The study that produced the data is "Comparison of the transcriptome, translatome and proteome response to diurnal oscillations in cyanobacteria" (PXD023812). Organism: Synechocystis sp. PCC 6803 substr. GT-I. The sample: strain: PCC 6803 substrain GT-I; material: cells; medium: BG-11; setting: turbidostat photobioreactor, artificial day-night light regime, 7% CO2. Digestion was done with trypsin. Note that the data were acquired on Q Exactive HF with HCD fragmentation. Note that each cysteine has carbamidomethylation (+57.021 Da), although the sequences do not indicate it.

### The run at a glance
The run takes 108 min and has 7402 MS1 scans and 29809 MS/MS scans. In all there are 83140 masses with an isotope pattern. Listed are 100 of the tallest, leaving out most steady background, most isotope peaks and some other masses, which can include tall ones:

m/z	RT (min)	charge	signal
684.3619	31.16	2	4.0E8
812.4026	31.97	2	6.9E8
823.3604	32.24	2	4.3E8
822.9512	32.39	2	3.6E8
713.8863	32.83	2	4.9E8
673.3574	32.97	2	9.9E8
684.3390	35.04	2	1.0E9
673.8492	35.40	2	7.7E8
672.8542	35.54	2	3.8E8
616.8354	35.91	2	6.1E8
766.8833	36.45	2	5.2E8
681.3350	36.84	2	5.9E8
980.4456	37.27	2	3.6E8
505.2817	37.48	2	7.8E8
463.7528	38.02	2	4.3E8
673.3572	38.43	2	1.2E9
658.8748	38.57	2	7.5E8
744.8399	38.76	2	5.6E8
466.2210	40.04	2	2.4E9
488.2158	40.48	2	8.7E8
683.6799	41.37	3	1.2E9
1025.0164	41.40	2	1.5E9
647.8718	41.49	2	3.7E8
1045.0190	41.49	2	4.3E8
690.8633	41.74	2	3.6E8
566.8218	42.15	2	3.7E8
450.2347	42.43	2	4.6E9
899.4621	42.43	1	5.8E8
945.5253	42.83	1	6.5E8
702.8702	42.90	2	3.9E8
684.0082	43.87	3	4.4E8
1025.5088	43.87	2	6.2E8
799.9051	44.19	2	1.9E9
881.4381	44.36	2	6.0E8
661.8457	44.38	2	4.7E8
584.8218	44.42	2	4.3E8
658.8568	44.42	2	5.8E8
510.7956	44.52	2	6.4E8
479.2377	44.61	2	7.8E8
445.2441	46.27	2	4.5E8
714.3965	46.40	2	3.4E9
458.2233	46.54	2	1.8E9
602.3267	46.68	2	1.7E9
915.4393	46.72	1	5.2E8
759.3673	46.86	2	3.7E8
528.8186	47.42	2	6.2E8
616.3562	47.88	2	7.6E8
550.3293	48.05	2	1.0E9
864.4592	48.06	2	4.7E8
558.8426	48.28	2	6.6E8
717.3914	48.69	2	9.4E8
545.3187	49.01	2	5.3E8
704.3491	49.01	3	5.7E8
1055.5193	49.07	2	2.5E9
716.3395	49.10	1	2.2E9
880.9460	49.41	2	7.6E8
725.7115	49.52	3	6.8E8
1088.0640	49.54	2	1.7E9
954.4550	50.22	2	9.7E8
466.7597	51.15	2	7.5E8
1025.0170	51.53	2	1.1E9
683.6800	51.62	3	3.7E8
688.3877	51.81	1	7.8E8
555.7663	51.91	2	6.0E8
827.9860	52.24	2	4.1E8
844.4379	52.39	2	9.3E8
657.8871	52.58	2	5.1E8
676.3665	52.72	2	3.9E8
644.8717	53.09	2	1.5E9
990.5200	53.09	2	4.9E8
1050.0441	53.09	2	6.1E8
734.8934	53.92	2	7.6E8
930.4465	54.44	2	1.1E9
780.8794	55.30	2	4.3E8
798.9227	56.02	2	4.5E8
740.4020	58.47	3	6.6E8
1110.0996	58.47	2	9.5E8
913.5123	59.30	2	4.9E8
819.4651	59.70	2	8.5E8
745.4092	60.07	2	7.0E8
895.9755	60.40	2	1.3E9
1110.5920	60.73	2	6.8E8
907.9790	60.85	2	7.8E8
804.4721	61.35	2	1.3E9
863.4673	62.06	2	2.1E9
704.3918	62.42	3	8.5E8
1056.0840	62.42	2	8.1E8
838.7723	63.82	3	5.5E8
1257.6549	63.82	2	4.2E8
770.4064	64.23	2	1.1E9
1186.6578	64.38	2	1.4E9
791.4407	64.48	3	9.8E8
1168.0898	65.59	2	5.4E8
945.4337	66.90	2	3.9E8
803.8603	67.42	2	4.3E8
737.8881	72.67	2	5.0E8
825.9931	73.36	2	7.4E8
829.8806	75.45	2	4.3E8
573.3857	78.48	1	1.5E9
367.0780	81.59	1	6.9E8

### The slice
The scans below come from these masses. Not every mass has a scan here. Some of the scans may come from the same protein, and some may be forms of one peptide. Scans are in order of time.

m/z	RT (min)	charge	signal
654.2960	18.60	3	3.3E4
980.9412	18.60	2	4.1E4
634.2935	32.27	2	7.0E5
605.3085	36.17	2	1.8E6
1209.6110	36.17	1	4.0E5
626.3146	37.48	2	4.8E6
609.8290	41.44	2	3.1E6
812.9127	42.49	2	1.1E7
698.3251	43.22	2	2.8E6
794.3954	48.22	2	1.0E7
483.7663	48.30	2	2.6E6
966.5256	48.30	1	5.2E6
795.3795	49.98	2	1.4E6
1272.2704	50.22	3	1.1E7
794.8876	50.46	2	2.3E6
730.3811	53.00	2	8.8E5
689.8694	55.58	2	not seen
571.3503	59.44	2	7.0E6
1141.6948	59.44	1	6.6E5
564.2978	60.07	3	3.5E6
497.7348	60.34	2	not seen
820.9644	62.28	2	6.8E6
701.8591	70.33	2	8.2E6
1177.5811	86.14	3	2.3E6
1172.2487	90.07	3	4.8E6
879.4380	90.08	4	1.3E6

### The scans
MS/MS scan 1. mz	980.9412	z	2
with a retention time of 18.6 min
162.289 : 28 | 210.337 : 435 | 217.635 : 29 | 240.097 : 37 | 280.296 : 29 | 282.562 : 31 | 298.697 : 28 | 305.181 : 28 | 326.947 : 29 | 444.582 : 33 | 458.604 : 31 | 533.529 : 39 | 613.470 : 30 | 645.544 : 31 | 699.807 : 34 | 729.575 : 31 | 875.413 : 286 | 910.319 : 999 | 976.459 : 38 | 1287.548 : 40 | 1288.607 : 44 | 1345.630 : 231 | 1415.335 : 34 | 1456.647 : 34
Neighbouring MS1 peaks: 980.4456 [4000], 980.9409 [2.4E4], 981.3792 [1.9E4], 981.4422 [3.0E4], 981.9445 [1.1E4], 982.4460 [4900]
Peak assignments:
y3: 305.181
y8: 875.413
y9: 976.459
y12: 1288.607
y13: 1345.630
y14-17: 1456.647
Potential peptides:
1) TEEQQGPNTTPNEETASK	90%

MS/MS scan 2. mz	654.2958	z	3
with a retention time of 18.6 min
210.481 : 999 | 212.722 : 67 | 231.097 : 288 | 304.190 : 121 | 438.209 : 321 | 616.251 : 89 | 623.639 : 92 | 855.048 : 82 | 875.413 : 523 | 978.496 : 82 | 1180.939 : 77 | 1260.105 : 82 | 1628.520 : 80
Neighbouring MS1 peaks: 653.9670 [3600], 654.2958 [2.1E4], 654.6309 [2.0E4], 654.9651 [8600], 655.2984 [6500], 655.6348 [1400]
Peak assignments:
y8: 875.413
y8(2+): 438.209
b2: 231.097
b5: 616.251
Potential peptides:
1) TEEQQGPNTTPNEETASK	60%
2) anything else	40%

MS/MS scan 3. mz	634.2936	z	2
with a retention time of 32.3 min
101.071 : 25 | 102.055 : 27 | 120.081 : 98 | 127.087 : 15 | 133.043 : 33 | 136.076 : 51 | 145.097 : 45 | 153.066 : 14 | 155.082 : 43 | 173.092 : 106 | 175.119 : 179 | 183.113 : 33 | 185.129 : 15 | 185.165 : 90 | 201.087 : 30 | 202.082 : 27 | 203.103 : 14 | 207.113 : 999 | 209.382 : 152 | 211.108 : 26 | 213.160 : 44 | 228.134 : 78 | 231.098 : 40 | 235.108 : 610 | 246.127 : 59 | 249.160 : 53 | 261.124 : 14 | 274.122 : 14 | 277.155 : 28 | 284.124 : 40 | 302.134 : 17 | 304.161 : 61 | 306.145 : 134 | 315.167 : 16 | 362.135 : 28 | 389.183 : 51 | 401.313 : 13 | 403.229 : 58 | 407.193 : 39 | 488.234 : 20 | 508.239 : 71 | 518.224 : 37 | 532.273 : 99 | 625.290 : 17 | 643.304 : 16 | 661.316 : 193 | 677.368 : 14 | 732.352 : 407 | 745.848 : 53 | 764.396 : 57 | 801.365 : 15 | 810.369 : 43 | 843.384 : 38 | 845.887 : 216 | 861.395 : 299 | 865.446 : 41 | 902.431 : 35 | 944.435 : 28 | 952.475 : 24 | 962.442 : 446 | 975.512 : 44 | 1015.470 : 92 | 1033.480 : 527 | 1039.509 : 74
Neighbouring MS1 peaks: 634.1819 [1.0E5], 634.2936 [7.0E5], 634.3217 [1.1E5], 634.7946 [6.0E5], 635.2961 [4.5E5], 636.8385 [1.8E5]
Peak assignments:
y1: 175.119
y2: 304.161
y3: 403.229
y4: 532.273
y5: 661.316
y6: 732.352
y7: 861.395
y8: 962.442
y9: 1033.480
b2: 235.108
b3: 306.145
b4: 407.193
y5-18: 643.304
y7-18: 843.384
y8-18: 944.435
y9-18: 1015.470
y9-18(2+): 508.239
b4-18: 389.183
b5-18: 518.224
a2: 207.113
parent-18(2+): 625.290
internal AT-28: 145.097
internal AT-18: 155.082
internal AT: 173.092
internal EA: 201.087
internal TE-28: 203.103
internal TE: 231.098
internal ATE-18: 284.124
internal ATE: 302.134
immonium E: 102.055
immonium F: 120.081
Potential peptides:
1) SFATEAEEVER	99%

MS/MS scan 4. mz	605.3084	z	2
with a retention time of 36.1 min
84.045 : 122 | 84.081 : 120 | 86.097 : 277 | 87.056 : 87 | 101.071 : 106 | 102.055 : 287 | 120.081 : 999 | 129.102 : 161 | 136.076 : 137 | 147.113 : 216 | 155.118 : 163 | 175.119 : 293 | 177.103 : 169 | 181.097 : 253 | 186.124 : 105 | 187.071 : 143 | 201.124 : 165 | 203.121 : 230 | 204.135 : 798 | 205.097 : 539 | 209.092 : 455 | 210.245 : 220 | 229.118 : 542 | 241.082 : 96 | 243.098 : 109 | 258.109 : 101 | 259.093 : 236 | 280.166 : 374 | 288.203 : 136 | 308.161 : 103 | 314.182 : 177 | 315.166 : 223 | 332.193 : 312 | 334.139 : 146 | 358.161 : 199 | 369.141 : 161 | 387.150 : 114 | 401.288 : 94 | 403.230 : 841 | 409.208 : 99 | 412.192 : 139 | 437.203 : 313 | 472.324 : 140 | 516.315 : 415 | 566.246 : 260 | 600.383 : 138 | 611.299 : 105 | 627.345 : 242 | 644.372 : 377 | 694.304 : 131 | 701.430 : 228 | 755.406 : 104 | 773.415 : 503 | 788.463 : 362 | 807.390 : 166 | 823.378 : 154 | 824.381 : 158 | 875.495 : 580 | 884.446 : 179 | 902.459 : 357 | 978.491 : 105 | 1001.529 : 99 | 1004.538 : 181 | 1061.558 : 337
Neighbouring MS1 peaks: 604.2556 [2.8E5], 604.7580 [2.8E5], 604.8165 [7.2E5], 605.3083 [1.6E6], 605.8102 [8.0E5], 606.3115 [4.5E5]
Peak assignments:
y1: 147.113
y2: 204.135
y3: 332.193
y4: 403.230
y5: 516.315
y6: 644.372
y7: 773.415
y8: 902.459
y9: 1001.529
b2: 209.092
b3: 308.161
b4: 437.203
b5: 566.246
b6: 694.304
b7: 807.390
y1-18: 129.102
y2-18: 186.124
y3-18: 314.182
y3-17: 315.166
y6-17: 627.345
y7-18: 755.406
y8-18: 884.446
a1: 84.045
a2: 181.097
a3: 280.166
a4: 409.208
internal VE-28: 201.124
internal VE: 229.118
internal EE-18: 241.082
internal EQ: 258.109
internal EE: 259.093
internal VEE: 358.161
internal EEQ-18: 369.141
internal EEQ: 387.150
immonium K-17: 84.081
immonium L/I: 86.097
immonium Q: 101.071
immonium E: 102.055
Potential peptides:
1) [Gln->pyro-Glu]-QPVEEQIAQGK	99%
Probable co-eluting peptide: FGESSTQALIR, charge 2, m/z 604.82; its peaks: y1 175.119, b2 205.097, y2 288.203, b3 334.139, y3 401.288, y4 472.324, y5 600.383, y6 701.430, y7 788.463, y8 875.495, y9 1004.538, y10 1061.558

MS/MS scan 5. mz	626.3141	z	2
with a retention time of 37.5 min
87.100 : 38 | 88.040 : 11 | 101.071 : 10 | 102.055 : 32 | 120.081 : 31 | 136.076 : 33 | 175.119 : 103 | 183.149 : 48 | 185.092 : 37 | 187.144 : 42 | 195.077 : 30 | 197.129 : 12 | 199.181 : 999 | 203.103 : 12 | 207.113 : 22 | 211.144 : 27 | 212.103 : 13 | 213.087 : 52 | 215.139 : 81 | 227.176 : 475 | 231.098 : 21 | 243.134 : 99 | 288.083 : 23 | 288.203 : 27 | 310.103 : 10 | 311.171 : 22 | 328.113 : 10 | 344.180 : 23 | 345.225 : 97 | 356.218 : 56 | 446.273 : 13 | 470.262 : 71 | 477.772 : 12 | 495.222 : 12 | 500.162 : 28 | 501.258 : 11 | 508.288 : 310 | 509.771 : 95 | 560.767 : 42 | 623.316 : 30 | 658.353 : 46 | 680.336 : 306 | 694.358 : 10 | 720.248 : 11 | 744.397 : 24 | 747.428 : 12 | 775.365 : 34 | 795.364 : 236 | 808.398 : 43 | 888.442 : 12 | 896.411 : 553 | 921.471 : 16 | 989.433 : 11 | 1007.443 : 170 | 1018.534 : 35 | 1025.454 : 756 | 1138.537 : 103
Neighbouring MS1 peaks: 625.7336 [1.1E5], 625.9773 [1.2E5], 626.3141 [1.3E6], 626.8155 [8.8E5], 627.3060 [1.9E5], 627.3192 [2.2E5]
Peak assignments:
y1: 175.119
y2: 288.203
y3: 345.225
y4: 508.288
y5: 623.316
y6: 680.336
y7: 795.364
y8: 896.411
y9: 1025.454
y10: 1138.537
b2: 227.176
b3: 356.218
y9-18: 1007.443
y10-18(2+): 560.767
a2: 199.181
internal ET-28: 203.103
internal ET-18: 213.087
internal LE-28: 215.139
internal ET: 231.098
internal LE: 243.134
internal DGD: 288.083
internal LET: 344.180
immonium D: 88.040
immonium E: 102.055
immonium Y: 136.076
Potential peptides:
1) LLETDGDYGIR	99%

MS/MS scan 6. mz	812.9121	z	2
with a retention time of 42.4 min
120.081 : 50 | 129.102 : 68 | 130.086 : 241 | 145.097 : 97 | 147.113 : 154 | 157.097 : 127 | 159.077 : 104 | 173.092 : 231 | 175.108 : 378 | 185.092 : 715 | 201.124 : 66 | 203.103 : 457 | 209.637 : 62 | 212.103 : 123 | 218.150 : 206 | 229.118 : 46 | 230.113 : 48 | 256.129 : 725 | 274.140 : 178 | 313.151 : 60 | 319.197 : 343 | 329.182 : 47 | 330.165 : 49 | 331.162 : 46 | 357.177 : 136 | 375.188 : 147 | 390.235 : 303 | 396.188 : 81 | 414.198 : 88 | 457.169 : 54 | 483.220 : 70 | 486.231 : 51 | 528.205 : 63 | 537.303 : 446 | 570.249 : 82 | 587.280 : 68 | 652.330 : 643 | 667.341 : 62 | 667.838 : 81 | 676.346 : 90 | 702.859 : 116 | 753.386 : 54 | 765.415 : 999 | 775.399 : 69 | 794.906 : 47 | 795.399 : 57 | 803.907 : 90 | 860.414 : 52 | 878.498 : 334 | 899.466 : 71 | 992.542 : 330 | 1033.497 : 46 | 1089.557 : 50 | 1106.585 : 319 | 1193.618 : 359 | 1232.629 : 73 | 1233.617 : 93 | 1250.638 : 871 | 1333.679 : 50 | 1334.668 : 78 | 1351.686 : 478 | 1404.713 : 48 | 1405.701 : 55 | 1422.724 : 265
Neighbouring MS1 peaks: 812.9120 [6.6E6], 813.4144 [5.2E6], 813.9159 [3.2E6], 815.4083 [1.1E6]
Peak assignments:
y1: 147.113
y2: 218.150
y3: 319.197
y4: 390.235
y5: 537.303
y6: 652.330
y7: 765.415
y8: 878.498
y9: 992.542
y10: 1106.585
y11: 1193.618
y12: 1250.638
y13: 1351.686
y13(2+): 676.346
y14: 1422.724
b2: 203.103
b3: 274.140
b4: 375.188
b9: 860.414
y1-18: 129.102
y1-17: 130.086
y2-17: 201.124
y10-17: 1089.557
y12-18: 1232.629
y12-17: 1233.617
y13-18: 1333.679
y13-17: 1334.668
y13-18(2+): 667.341
y13-17(2+): 667.838
y14-18: 1404.713
y14-17: 1405.701
y14-18(2+): 702.859
y15-18(2+): 753.386
b2-18: 185.092
b3-18: 256.129
b4-18: 357.177
b5-18: 414.198
a2: 175.108
parent-18(2+): 803.907
internal TA-28: 145.097
internal TG: 159.077
internal TA: 173.092
internal ATG-18: 212.103
internal ID: 229.118
internal ATG: 230.113
internal TATG: 331.162
immonium F: 120.081
Potential peptides:
1) TTATGSNNIIDFATAK	99%

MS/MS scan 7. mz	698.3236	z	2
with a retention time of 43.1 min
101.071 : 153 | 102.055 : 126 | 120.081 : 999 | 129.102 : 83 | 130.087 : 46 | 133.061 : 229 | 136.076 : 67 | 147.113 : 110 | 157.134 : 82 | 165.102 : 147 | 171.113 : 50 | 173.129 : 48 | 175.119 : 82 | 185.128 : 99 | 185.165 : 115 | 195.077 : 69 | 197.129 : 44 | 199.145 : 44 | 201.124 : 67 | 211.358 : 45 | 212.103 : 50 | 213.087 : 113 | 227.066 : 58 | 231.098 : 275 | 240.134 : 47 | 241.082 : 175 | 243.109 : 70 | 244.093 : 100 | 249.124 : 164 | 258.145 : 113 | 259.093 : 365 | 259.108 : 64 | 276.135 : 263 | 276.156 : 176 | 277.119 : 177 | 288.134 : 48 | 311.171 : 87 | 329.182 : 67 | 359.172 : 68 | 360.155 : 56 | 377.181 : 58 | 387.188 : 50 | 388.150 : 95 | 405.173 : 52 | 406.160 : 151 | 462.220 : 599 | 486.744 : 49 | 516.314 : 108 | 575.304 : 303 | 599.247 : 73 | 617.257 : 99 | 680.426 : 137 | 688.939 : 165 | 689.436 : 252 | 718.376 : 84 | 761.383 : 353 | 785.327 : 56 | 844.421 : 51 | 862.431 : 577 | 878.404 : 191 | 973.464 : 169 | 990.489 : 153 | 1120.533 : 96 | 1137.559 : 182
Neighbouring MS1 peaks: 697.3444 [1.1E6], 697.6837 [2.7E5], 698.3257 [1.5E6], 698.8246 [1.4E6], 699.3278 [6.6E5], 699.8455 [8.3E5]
Peak assignments:
y1: 147.113
y2: 276.156
y4: 462.220
y5: 575.304
y6: 761.383
y7: 862.431
y8: 990.489
y9: 1137.559
b2: 259.093
b3: 406.160
y1-18: 129.102
y1-17: 130.087
y2-18: 258.145
y3-18: 387.188
y7-18: 844.421
y8-17: 973.464
y8-18(2+): 486.744
y9-17: 1120.533
b2-18: 241.082
b3-18: 388.150
b5-18: 617.257
a1: 102.055
a2: 231.098
internal IG: 171.113
internal EF-28: 249.124
internal EF-18: 259.108
internal FQ: 276.135
internal EF: 277.119
internal TW: 288.134
internal FQT-18: 359.172
internal FQT: 377.181
immonium Q: 101.071
immonium F: 120.081
Potential peptides:
1) EEFQTWIGEEK	99%

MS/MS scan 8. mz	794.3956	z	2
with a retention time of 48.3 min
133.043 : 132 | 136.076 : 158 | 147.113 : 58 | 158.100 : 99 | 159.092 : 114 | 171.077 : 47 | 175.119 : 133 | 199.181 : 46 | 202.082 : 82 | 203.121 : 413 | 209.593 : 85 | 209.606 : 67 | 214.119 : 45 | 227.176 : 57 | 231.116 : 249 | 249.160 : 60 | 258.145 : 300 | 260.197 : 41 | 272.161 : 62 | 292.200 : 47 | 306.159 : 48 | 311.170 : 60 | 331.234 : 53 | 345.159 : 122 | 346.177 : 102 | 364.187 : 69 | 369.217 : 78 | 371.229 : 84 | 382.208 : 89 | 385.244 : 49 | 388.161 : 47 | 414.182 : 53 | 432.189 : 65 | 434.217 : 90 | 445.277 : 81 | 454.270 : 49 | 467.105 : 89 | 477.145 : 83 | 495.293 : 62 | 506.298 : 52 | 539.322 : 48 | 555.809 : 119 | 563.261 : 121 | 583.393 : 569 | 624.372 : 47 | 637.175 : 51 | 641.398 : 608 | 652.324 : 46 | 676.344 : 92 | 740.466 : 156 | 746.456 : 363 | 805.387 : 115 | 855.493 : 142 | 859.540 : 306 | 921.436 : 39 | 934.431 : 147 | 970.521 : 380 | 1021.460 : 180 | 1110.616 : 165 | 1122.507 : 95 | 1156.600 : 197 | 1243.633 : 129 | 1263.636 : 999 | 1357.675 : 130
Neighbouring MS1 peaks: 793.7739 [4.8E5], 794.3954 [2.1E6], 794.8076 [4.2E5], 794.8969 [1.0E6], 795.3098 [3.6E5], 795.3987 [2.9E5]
Peak assignments:
y1: 147.113
y2: 260.197
y3: 331.234
y4: 445.277
y6: 641.398
y7: 740.466
y8: 855.493
y9: 970.521
y10: 1156.600
y11: 1243.633
y12: 1357.675
b2: 231.116
b3: 345.159
b4: 432.189
y6-17: 624.372
b4-18: 414.182
a2: 203.121
internal PVN: 311.170
internal PVNA: 382.208
internal NSW: 388.161
internal PVNAL: 495.293
immonium W: 159.092
Potential peptides:
1) MVNSWDDVPVNALK	99%

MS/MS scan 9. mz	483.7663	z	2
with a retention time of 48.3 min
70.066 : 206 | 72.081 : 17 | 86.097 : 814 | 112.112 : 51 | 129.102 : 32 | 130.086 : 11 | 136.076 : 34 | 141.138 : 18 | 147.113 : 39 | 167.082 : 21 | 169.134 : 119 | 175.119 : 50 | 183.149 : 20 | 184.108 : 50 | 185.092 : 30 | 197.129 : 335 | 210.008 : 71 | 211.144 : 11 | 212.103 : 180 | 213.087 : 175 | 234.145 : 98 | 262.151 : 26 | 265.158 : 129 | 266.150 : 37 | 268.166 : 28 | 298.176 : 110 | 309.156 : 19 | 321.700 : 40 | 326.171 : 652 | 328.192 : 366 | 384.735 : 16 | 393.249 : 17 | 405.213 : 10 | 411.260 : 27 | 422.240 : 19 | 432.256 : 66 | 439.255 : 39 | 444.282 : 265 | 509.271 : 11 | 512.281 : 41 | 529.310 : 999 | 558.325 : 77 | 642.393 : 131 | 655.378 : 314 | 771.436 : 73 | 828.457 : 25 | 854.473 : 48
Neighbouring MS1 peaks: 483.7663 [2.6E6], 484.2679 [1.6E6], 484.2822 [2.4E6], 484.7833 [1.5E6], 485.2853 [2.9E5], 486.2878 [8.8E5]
Peak assignments:
y1: 147.113
y2: 234.145
y4: 444.282
y5: 558.325
y6: 655.378
y6(2+): 328.192
y7(2+): 384.735
y1-18: 129.102
y1-17: 130.086
internal SLP: 298.176
internal PNP: 309.156
internal LPNP: 422.240
internal PNPLS: 509.271
immonium P: 70.066
immonium L/I: 86.097
Potential peptides:
1) [Gln->pyro-Glu]-QSLPNPLSK	99%

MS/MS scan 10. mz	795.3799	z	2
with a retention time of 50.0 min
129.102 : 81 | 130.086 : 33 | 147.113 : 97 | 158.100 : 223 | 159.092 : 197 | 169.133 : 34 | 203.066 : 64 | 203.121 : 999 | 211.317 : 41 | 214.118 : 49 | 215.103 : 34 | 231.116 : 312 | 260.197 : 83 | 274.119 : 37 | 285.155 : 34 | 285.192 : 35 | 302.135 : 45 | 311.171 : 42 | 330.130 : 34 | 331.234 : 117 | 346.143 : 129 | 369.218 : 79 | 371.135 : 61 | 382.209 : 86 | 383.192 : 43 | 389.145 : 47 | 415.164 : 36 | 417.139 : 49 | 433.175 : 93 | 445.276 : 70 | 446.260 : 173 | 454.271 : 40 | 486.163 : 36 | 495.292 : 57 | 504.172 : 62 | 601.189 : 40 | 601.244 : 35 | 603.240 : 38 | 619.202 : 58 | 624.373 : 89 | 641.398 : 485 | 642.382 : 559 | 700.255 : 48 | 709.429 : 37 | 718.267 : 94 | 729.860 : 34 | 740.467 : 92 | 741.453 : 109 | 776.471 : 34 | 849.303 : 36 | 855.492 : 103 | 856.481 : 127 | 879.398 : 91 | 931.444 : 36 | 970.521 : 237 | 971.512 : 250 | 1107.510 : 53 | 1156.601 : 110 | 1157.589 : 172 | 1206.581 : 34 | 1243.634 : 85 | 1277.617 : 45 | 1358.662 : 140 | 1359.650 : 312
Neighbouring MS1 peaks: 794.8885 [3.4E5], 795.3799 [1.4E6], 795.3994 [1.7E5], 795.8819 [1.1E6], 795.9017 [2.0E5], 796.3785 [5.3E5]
Compared with scan 8, the neutral mass is about 1.97 Da heavier. Recurring here: scan 8's b2, y1, y2 and y3. Shifted by that mass: that scan's y12 to 1359.650.
Peak assignments:
y1: 147.113
y2: 260.197
y3: 331.234
y4: 446.260
y6: 642.382
y7: 741.453
y8: 856.481
y9: 971.512
y10: 1157.589
y12: 1359.650
y13(2+): 729.860
b2: 231.116
b3: 346.143
b4: 433.175
b7: 849.303
y1-18: 129.102
y1-17: 130.086
b4-18: 415.164
b5-18: 601.244
a2: 203.121
internal N[Deamidated]S: 203.066
internal VN[Deamidated]: 215.103
internal SW: 274.119
internal VN[Deamidated]S: 302.135
internal DDV: 330.130
internal N[Deamidated]SW-18: 371.135
internal PVN[Deamidated]A: 383.192
internal N[Deamidated]SW: 389.145
internal WDD: 417.139
internal N[Deamidated]SWD: 504.172
immonium W: 159.092
Potential peptides:
1) MVN[Deamidated]SWDDVPVN[Deamidated]ALK	98%

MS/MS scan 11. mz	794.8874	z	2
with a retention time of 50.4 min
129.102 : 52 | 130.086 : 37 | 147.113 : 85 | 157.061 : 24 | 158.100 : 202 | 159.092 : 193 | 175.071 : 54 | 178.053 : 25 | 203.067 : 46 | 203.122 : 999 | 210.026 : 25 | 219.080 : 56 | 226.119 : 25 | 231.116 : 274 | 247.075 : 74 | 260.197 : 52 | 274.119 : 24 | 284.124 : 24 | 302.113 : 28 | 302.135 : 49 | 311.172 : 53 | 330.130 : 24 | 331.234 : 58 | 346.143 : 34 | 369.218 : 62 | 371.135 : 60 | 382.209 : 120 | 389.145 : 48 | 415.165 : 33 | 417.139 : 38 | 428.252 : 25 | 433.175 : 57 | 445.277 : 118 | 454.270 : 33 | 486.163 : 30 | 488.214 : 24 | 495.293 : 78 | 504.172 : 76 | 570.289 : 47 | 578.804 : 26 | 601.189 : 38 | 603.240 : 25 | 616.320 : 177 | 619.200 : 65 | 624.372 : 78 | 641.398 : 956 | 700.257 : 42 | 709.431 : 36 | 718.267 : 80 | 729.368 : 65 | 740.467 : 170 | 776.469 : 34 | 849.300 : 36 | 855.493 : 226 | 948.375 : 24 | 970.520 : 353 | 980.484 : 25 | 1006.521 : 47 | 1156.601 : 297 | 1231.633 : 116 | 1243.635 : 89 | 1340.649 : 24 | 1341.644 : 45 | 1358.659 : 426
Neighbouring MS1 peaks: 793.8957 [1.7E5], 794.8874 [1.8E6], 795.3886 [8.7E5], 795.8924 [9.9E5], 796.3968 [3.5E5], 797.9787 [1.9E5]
Relative to scan 10, the neutral mass is about 0.99 Da lighter. The peaks in common include that scan's b2, b3, b4, y1, y2 and y3. Shifted by that mass: scan 10's y4 to 445.277, y6 to 641.398, y7 to 740.467, y8 to 855.493, y9 to 970.520.
Peak assignments:
y1: 147.113
y2: 260.197
y3: 331.234
y4: 445.277
y6: 641.398
y7: 740.467
y8: 855.493
y8(2+): 428.252
y9: 970.520
y10: 1156.601
y10(2+): 578.804
y11: 1243.635
y12: 1358.659
y13(2+): 729.368
b2: 231.116
b3: 346.143
b4: 433.175
b8: 948.375
y1-18: 129.102
y1-17: 130.086
y6-17: 624.372
y10-17(2+): 570.289
y12-18: 1340.649
y12-17: 1341.644
b4-18: 415.165
a2: 203.122
internal N[Deamidated]S-28: 175.071
internal N[Deamidated]S: 203.067
internal SW: 274.119
internal VN[Deamidated]S-18: 284.124
internal WD: 302.113
internal VN[Deamidated]S: 302.135
internal PVN: 311.172
internal DDV: 330.130
internal N[Deamidated]SW-18: 371.135
internal PVNA: 382.209
internal N[Deamidated]SW: 389.145
internal WDD: 417.139
internal VN[Deamidated]SW: 488.214
internal PVNAL: 495.293
internal N[Deamidated]SWD: 504.172
immonium W: 159.092
Potential peptides:
1) MVN[Deamidated]SWDDVPVNALK	99%

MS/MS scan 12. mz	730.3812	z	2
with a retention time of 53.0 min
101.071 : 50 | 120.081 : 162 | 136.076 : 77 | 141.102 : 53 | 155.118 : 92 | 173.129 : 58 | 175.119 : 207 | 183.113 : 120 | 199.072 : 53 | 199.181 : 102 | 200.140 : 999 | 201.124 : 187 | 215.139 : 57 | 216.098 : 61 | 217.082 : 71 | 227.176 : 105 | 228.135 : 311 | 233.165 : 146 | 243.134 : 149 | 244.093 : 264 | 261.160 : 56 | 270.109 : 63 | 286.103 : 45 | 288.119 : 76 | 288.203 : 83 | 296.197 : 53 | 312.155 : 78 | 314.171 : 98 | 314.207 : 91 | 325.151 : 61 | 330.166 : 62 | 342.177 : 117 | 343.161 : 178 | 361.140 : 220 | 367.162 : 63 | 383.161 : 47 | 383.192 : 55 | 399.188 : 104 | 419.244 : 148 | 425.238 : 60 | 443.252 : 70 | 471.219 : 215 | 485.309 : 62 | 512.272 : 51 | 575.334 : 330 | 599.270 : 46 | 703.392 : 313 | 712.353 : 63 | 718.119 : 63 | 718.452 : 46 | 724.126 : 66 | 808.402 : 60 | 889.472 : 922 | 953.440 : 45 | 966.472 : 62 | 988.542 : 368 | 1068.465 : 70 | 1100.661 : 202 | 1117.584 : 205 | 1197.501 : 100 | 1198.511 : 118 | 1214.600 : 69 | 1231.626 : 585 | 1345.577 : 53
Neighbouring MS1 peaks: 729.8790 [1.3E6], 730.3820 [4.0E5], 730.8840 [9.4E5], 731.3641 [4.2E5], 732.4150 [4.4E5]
Peak assignments:
y1: 175.119
y2: 288.203
y3: 419.244
y5: 575.334
y6: 703.392
y7: 889.472
y8: 988.542
y9: 1117.584
y10: 1231.626
b2: 228.135
b3: 342.177
b4: 471.219
y10-17: 1214.600
b3-17: 325.151
a2: 200.140
internal NE-28: 216.098
internal NE: 244.093
internal NEV: 343.161
immonium Q: 101.071
Potential peptides:
1) NINEVWQGVMLR with an M+1 precursor	99%

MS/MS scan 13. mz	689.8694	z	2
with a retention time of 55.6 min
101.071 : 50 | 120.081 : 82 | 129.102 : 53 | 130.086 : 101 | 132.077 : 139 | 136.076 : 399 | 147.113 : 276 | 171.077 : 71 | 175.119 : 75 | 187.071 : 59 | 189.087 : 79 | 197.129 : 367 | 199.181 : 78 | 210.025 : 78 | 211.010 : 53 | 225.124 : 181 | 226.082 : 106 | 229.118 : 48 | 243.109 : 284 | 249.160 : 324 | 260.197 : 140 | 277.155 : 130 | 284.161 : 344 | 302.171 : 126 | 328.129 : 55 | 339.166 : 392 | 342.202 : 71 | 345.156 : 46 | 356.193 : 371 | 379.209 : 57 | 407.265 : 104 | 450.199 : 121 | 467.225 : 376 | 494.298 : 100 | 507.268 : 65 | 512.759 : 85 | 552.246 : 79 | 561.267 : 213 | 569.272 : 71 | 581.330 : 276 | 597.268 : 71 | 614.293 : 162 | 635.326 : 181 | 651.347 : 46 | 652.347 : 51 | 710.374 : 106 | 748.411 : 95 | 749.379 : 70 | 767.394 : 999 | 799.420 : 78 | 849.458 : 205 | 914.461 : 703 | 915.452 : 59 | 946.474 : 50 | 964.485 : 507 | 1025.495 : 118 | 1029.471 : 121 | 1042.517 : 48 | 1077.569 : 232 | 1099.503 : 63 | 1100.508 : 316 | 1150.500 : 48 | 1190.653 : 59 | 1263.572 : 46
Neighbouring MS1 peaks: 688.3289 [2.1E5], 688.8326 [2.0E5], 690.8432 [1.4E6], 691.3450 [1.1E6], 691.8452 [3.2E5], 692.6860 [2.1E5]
Peak assignments:
y1: 175.119
y3: 379.209
y4: 507.268
y5: 635.326
y6: 748.411
y7: 849.458
y8: 964.485
y9: 1077.569
y10: 1190.653
b2: 189.087
b3: 302.171
y8-18: 946.474
b2-18: 171.077
b3-18: 284.161
internal LLD: 342.202
immonium Q: 101.071
immonium F: 120.081
Potential peptides:
1) STLLDTIQQGFR	99%

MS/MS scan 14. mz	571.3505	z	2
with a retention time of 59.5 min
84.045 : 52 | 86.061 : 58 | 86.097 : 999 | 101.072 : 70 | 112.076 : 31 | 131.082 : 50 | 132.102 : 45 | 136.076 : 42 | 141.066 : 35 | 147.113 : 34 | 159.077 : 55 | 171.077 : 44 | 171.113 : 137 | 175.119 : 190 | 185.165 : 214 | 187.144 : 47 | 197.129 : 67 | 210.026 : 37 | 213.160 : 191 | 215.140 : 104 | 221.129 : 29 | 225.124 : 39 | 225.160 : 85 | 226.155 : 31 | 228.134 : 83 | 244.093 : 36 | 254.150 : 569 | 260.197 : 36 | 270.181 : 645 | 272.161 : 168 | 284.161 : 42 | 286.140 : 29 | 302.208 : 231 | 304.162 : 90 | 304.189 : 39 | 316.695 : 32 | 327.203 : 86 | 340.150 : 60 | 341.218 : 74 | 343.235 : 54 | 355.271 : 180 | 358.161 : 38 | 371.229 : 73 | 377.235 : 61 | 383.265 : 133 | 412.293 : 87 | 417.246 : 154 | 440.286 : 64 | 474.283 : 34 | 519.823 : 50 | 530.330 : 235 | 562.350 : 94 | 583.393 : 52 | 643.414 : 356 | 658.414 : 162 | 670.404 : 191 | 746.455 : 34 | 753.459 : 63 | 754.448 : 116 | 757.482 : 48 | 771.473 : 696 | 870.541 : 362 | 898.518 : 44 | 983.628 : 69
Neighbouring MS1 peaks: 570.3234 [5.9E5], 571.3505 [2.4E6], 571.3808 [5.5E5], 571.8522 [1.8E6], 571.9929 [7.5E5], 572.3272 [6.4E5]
Peak assignments:
y1: 175.119
y2: 304.162
y3: 417.246
y4: 530.330
y5: 643.414
y6: 771.473
y7: 870.541
y8: 983.628
b2: 159.077
b3: 272.161
b4: 371.229
y6-18: 753.459
y6-17: 754.448
y6-18(2+): 377.235
b2-18: 141.066
b3-18: 254.150
a2: 131.082
a4: 343.235
parent-18(2+): 562.350
internal LV-28: 185.165
internal TL-28: 187.144
internal TL-18: 197.129
internal LV: 213.160
internal TL: 215.140
internal VQ: 228.134
internal LVQ: 341.218
immonium E-18: 84.045
immonium L/I: 86.097
immonium Q: 101.072
Potential peptides:
1) GTLVQLLLER	99%

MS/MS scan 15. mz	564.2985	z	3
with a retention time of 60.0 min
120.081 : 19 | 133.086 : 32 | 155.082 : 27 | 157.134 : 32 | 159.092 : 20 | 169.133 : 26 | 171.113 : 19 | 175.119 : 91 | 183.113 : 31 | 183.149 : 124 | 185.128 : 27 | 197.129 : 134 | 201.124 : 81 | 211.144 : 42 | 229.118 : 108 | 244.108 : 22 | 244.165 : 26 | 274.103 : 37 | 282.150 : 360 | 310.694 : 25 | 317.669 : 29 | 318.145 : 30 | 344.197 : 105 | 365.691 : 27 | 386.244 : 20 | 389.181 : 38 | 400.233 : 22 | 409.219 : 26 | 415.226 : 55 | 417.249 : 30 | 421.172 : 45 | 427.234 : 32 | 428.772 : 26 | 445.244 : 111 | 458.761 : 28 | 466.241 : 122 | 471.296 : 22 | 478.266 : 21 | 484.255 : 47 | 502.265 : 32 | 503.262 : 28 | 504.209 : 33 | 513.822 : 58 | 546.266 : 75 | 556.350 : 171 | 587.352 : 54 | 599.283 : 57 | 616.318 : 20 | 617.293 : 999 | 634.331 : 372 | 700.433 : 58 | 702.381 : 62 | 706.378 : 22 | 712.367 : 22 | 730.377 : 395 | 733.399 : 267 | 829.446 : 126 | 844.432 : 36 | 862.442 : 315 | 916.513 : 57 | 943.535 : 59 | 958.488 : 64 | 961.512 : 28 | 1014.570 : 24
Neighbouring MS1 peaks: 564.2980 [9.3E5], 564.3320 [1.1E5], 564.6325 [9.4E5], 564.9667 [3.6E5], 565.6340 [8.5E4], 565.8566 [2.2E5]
Peak assignments: none made
Potential peptides: no peptide assigned

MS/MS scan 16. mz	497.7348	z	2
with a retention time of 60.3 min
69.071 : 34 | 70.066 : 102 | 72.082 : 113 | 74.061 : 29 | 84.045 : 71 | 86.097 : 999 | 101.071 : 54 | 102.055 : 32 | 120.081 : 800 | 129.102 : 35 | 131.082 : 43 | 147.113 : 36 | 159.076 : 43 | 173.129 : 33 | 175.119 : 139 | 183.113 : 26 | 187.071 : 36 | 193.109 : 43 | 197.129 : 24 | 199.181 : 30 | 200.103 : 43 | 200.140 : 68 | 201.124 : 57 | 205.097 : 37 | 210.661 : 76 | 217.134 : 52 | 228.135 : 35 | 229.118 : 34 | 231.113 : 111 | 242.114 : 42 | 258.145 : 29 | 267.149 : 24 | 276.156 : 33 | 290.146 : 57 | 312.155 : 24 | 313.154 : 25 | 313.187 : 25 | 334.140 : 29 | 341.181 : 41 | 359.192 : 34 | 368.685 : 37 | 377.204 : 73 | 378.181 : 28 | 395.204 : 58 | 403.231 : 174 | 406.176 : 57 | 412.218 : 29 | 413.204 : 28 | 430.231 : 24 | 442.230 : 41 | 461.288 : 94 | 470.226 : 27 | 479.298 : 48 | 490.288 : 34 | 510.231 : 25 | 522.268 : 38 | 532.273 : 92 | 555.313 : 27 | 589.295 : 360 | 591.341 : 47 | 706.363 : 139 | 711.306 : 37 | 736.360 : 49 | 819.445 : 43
Peak assignments:
y1: 175.119
y2: 290.146
y3: 403.231
y4: 532.273
y5: 589.295
y6: 736.360
y6(2+): 368.685
b3: 406.176
a1: 84.045
a2: 231.113
a3: 378.181
internal GE: 187.071
internal LD-28: 201.124
internal FG: 205.097
internal LD: 229.118
internal FGE: 334.140
immonium L/I: 86.097
immonium Q: 101.071
immonium E: 102.055
immonium F: 120.081
Potential peptides:
1) [Gln->pyro-Glu]-QFFGELDR	99%
Probable co-eluting peptide: ASTVAQIIDTLTEK, charge 3, m/z 497.27; its peaks: y1 147.113, b2 159.076, y2 276.156, b4 359.192, y3 377.204, b5 430.231, y4 490.288, y6 706.363, y7 819.445

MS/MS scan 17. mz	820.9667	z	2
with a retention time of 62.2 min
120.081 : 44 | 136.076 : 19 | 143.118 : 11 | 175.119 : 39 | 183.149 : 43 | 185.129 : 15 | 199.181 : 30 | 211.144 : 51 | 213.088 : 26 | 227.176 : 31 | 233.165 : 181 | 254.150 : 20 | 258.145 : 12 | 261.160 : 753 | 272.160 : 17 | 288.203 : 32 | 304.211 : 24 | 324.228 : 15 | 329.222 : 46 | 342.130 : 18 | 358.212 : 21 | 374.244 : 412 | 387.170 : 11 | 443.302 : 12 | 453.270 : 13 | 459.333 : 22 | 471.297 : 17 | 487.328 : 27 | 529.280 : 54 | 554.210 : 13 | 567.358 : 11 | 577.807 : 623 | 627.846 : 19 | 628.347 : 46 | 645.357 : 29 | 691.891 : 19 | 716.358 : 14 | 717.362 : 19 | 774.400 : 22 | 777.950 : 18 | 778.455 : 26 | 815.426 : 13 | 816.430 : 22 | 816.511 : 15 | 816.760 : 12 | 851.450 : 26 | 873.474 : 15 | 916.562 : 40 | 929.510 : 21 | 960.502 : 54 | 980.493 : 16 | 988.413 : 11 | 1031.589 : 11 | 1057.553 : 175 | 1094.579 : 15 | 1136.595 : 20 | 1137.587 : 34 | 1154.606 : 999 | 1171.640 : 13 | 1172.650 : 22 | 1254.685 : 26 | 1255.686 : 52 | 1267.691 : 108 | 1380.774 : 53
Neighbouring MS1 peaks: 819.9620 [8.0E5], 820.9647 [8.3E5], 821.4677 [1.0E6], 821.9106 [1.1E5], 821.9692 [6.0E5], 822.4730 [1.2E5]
Peak assignments:
y1: 175.119
y5: 645.357
y6: 774.400
y7: 873.474
y8: 960.502
y9: 1057.553
y9(2+): 529.280
y10: 1154.606
y10(2+): 577.807
y11: 1267.691
y12: 1380.774
b2: 261.160
b3: 374.244
b4: 487.328
y10-18: 1136.595
y10-17: 1137.587
a2: 233.165
a4: 459.333
internal LP-28: 183.149
internal IL-28: 199.181
internal LP: 211.144
internal IL: 227.176
internal ILP: 324.228
internal FILP: 471.297
immonium F: 120.081
Potential peptides:
1) IFILPPSVEVLEER	99%

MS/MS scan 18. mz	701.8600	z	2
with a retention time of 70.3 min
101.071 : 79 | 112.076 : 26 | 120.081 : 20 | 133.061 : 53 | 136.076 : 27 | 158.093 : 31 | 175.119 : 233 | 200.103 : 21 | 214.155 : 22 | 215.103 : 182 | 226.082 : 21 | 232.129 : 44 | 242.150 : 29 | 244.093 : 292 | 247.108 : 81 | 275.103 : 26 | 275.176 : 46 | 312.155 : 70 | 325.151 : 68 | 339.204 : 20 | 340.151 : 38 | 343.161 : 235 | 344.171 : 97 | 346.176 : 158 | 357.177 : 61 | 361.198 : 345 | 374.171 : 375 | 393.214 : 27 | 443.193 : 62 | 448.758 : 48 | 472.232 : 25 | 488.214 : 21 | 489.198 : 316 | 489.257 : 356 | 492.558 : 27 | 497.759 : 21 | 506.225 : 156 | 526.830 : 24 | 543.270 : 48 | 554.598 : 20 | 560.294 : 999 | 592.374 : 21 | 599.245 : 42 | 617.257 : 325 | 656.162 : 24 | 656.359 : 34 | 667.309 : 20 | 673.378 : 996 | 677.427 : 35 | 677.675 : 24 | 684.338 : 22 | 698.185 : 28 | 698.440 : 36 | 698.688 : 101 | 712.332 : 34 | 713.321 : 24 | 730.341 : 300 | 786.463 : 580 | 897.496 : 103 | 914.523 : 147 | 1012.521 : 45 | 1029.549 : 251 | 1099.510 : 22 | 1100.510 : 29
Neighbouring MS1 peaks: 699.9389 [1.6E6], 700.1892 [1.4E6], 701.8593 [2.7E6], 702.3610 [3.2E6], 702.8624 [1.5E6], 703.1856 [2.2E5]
Peak assignments:
y1: 175.119
y2: 361.198
y3: 489.257
y4: 560.294
y5: 673.378
y6: 786.463
y7: 914.523
y8: 1029.549
b2: 275.103
b3: 374.171
b4: 489.198
b5: 617.257
b6: 730.341
y1-17: 158.093
y2-17: 344.171
y3-17: 472.232
y4-17: 543.270
y5-17: 656.359
y7-17: 897.496
y8-17: 1012.521
b5-18: 599.245
b6-18: 712.332
b6-17: 713.321
a2: 247.108
a3: 346.176
internal AQ: 200.103
internal QL-28: 214.155
internal VD: 215.103
internal QL: 242.150
internal DQ: 244.093
internal VDQ: 343.161
internal DQL: 357.177
internal YVDQ: 506.225
immonium Q: 101.071
immonium Y: 136.076
Potential peptides:
1) [Gln->pyro-Glu]-QYVDQLLAQWR	99%

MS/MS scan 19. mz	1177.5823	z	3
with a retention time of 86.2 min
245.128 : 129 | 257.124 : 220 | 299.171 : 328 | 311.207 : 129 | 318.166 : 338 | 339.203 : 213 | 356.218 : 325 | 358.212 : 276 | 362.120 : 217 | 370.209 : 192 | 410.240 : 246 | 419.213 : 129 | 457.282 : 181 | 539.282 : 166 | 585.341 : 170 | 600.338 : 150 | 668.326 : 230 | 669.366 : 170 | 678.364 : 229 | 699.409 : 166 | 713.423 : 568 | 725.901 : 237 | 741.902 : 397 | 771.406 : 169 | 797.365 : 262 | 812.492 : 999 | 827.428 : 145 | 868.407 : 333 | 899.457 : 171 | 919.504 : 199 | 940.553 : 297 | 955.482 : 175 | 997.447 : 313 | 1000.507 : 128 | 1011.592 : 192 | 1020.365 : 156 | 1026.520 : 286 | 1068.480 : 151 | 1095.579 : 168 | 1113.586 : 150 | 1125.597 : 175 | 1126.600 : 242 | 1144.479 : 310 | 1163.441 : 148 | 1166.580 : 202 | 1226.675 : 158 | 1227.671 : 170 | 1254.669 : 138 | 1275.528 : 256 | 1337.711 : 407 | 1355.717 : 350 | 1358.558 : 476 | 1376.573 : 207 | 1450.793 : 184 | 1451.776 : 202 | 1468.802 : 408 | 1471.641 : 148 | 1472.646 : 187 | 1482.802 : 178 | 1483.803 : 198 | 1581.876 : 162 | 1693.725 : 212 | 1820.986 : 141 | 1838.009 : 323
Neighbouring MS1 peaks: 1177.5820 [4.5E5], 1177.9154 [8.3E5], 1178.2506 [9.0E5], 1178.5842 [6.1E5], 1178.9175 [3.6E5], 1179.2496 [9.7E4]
Peak assignments:
y3: 318.166
y4: 419.213
y16: 1693.725
b3: 356.218
b5: 600.338
b6: 713.423
b7: 812.492
b8: 940.553
b9: 1011.592
b11: 1254.669
b12: 1355.717
b13: 1468.802
b14: 1581.876
b17: 1838.009
b12-18: 1337.711
b13-18: 1450.793
b13-17: 1451.776
b17-17: 1820.986
a11: 1226.675
internal GQA: 257.124
internal VQA: 299.171
internal PAAV: 339.203
internal PFL: 358.212
internal LGQA: 370.209
internal PAAVA: 410.240
internal PFLV: 457.282
internal PAAVAE: 539.282
internal PFLVQ: 585.341
a11 isotope: 1227.671
Potential peptides:
1) LLEPFLVQADQTILGQAPAAVAEEEAEM[Oxidation]MTLGE	50%
2) LLEPFLVQADQTILGQAPAAVAEEEAEMM[Oxidation]TLGE	35%

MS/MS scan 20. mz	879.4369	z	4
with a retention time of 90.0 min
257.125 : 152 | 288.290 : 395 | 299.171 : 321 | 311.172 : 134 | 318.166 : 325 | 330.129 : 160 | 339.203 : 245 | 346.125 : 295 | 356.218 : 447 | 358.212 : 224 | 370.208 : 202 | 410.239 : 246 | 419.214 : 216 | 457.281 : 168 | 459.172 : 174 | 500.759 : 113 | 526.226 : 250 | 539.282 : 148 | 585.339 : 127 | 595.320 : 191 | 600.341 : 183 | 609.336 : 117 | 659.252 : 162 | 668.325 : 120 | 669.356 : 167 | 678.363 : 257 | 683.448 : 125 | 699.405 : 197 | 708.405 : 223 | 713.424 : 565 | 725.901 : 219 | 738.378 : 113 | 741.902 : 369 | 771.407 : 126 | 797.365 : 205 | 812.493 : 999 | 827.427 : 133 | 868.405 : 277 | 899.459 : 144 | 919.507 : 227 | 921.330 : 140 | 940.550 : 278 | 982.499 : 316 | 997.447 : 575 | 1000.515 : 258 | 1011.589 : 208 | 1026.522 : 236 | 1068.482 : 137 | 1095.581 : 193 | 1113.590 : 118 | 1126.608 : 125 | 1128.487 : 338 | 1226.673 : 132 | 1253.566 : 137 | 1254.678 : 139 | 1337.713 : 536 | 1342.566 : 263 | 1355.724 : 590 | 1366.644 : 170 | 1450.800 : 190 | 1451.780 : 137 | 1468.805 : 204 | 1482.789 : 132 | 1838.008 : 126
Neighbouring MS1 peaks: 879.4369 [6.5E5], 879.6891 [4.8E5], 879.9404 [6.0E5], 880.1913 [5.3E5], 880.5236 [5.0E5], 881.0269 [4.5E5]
Peak assignments:
y3: 318.166
y4: 419.214
b3: 356.218
b5: 600.341
b6: 713.424
b7: 812.493
b8: 940.550
b9: 1011.589
b10: 1126.608
b11: 1254.678
b12: 1355.724
b13: 1468.805
b17: 1838.008
b12-18: 1337.713
b13-18: 1450.800
b13-17: 1451.780
a11: 1226.673
internal GQA: 257.125
internal VQA: 299.171
internal APAA: 311.172
internal AEE: 330.129
internal PAAV: 339.203
internal PFL: 358.212
internal LGQA: 370.208
internal PAAVA: 410.239
internal PFLV: 457.281
internal AEEE: 459.172
internal PAAVAE: 539.282
internal PFLVQ: 585.339
Potential peptides:
1) LLEPFLVQADQTILGQAPAAVAEEEAEMMTLGE	90%

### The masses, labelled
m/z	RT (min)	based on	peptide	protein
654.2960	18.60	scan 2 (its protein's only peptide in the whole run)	TEEQQGPNTTPNEETASK (uncertain)	Slr0476 protein (Q55171), if the peptide is right (rests on one peptide)
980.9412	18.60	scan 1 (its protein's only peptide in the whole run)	TEEQQGPNTTPNEETASK	Slr0476 protein (Q55171) (rests on one peptide)
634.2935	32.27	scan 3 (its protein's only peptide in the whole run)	SFATEAEEVER	ABC transporter (P73239) (rests on one peptide)
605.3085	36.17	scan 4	[Gln->pyro-Glu]-QPVEEQIAQGK	gmk
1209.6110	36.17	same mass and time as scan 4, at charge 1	[Gln->pyro-Glu]-QPVEEQIAQGK	gmk
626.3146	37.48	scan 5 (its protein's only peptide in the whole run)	LLETDGDYGIR	Slr1687 protein (P74284) (rests on one peptide)
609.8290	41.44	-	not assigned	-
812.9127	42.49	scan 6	TTATGSNNIIDFATAK	sll0982
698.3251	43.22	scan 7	EEFQTWIGEEK	gmk
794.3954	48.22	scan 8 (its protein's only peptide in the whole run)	MVNSWDDVPVNALK	Ssl2717 protein (P74146) (rests on one peptide)
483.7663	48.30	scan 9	[Gln->pyro-Glu]-QSLPNPLSK	sll0982
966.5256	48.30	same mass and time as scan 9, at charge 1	[Gln->pyro-Glu]-QSLPNPLSK	sll0982
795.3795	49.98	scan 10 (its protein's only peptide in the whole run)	MVN[Deamidated]SWDDVPVN[Deamidated]ALK	Ssl2717 protein (P74146) (rests on one peptide)
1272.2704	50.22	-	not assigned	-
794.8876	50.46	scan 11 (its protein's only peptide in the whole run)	MVN[Deamidated]SWDDVPVNALK	Ssl2717 protein (P74146) (rests on one peptide)
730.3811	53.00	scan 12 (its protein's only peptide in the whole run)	NINEVWQGVMLR with an M+1 precursor	sll1290 (rests on one peptide)
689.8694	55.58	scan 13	STLLDTIQQGFR	sll0982
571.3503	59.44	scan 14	GTLVQLLLER	gmk
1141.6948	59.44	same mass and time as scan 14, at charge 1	GTLVQLLLER	gmk
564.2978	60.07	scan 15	not assigned	-
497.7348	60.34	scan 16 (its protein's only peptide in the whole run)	[Gln->pyro-Glu]-QFFGELDR	slr1717 (rests on one peptide)
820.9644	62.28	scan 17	IFILPPSVEVLEER	gmk
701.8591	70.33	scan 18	[Gln->pyro-Glu]-QYVDQLLAQWR	sll0982
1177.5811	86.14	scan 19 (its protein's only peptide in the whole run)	LLEPFLVQADQTILGQAPAAVAEEEAEM[Oxidation]MTLGE (site uncertain)	Slr0146 protein (P74445) (rests on one peptide)
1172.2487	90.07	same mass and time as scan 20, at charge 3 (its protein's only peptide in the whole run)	LLEPFLVQADQTILGQAPAAVAEEEAEMMTLGE	Slr0146 protein (P74445) (rests on one peptide)
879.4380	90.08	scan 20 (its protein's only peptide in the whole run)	LLEPFLVQADQTILGQAPAAVAEEEAEMMTLGE	Slr0146 protein (P74445) (rests on one peptide)

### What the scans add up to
- Scans 4, 7, 14 and 17: 4 peptides of Guanylate kinase (gmk, P72648). These scans cover residues 24-33, 64-74, 91-101 and 125-138 of its 191 residues.
- Scans 6, 9, 13 and 18: 4 peptides of Uncharacterized thylakoid-associated protein sll0982 (sll0982, P73152). These scans cover residues 6-17 and 67-102 of its 128 residues.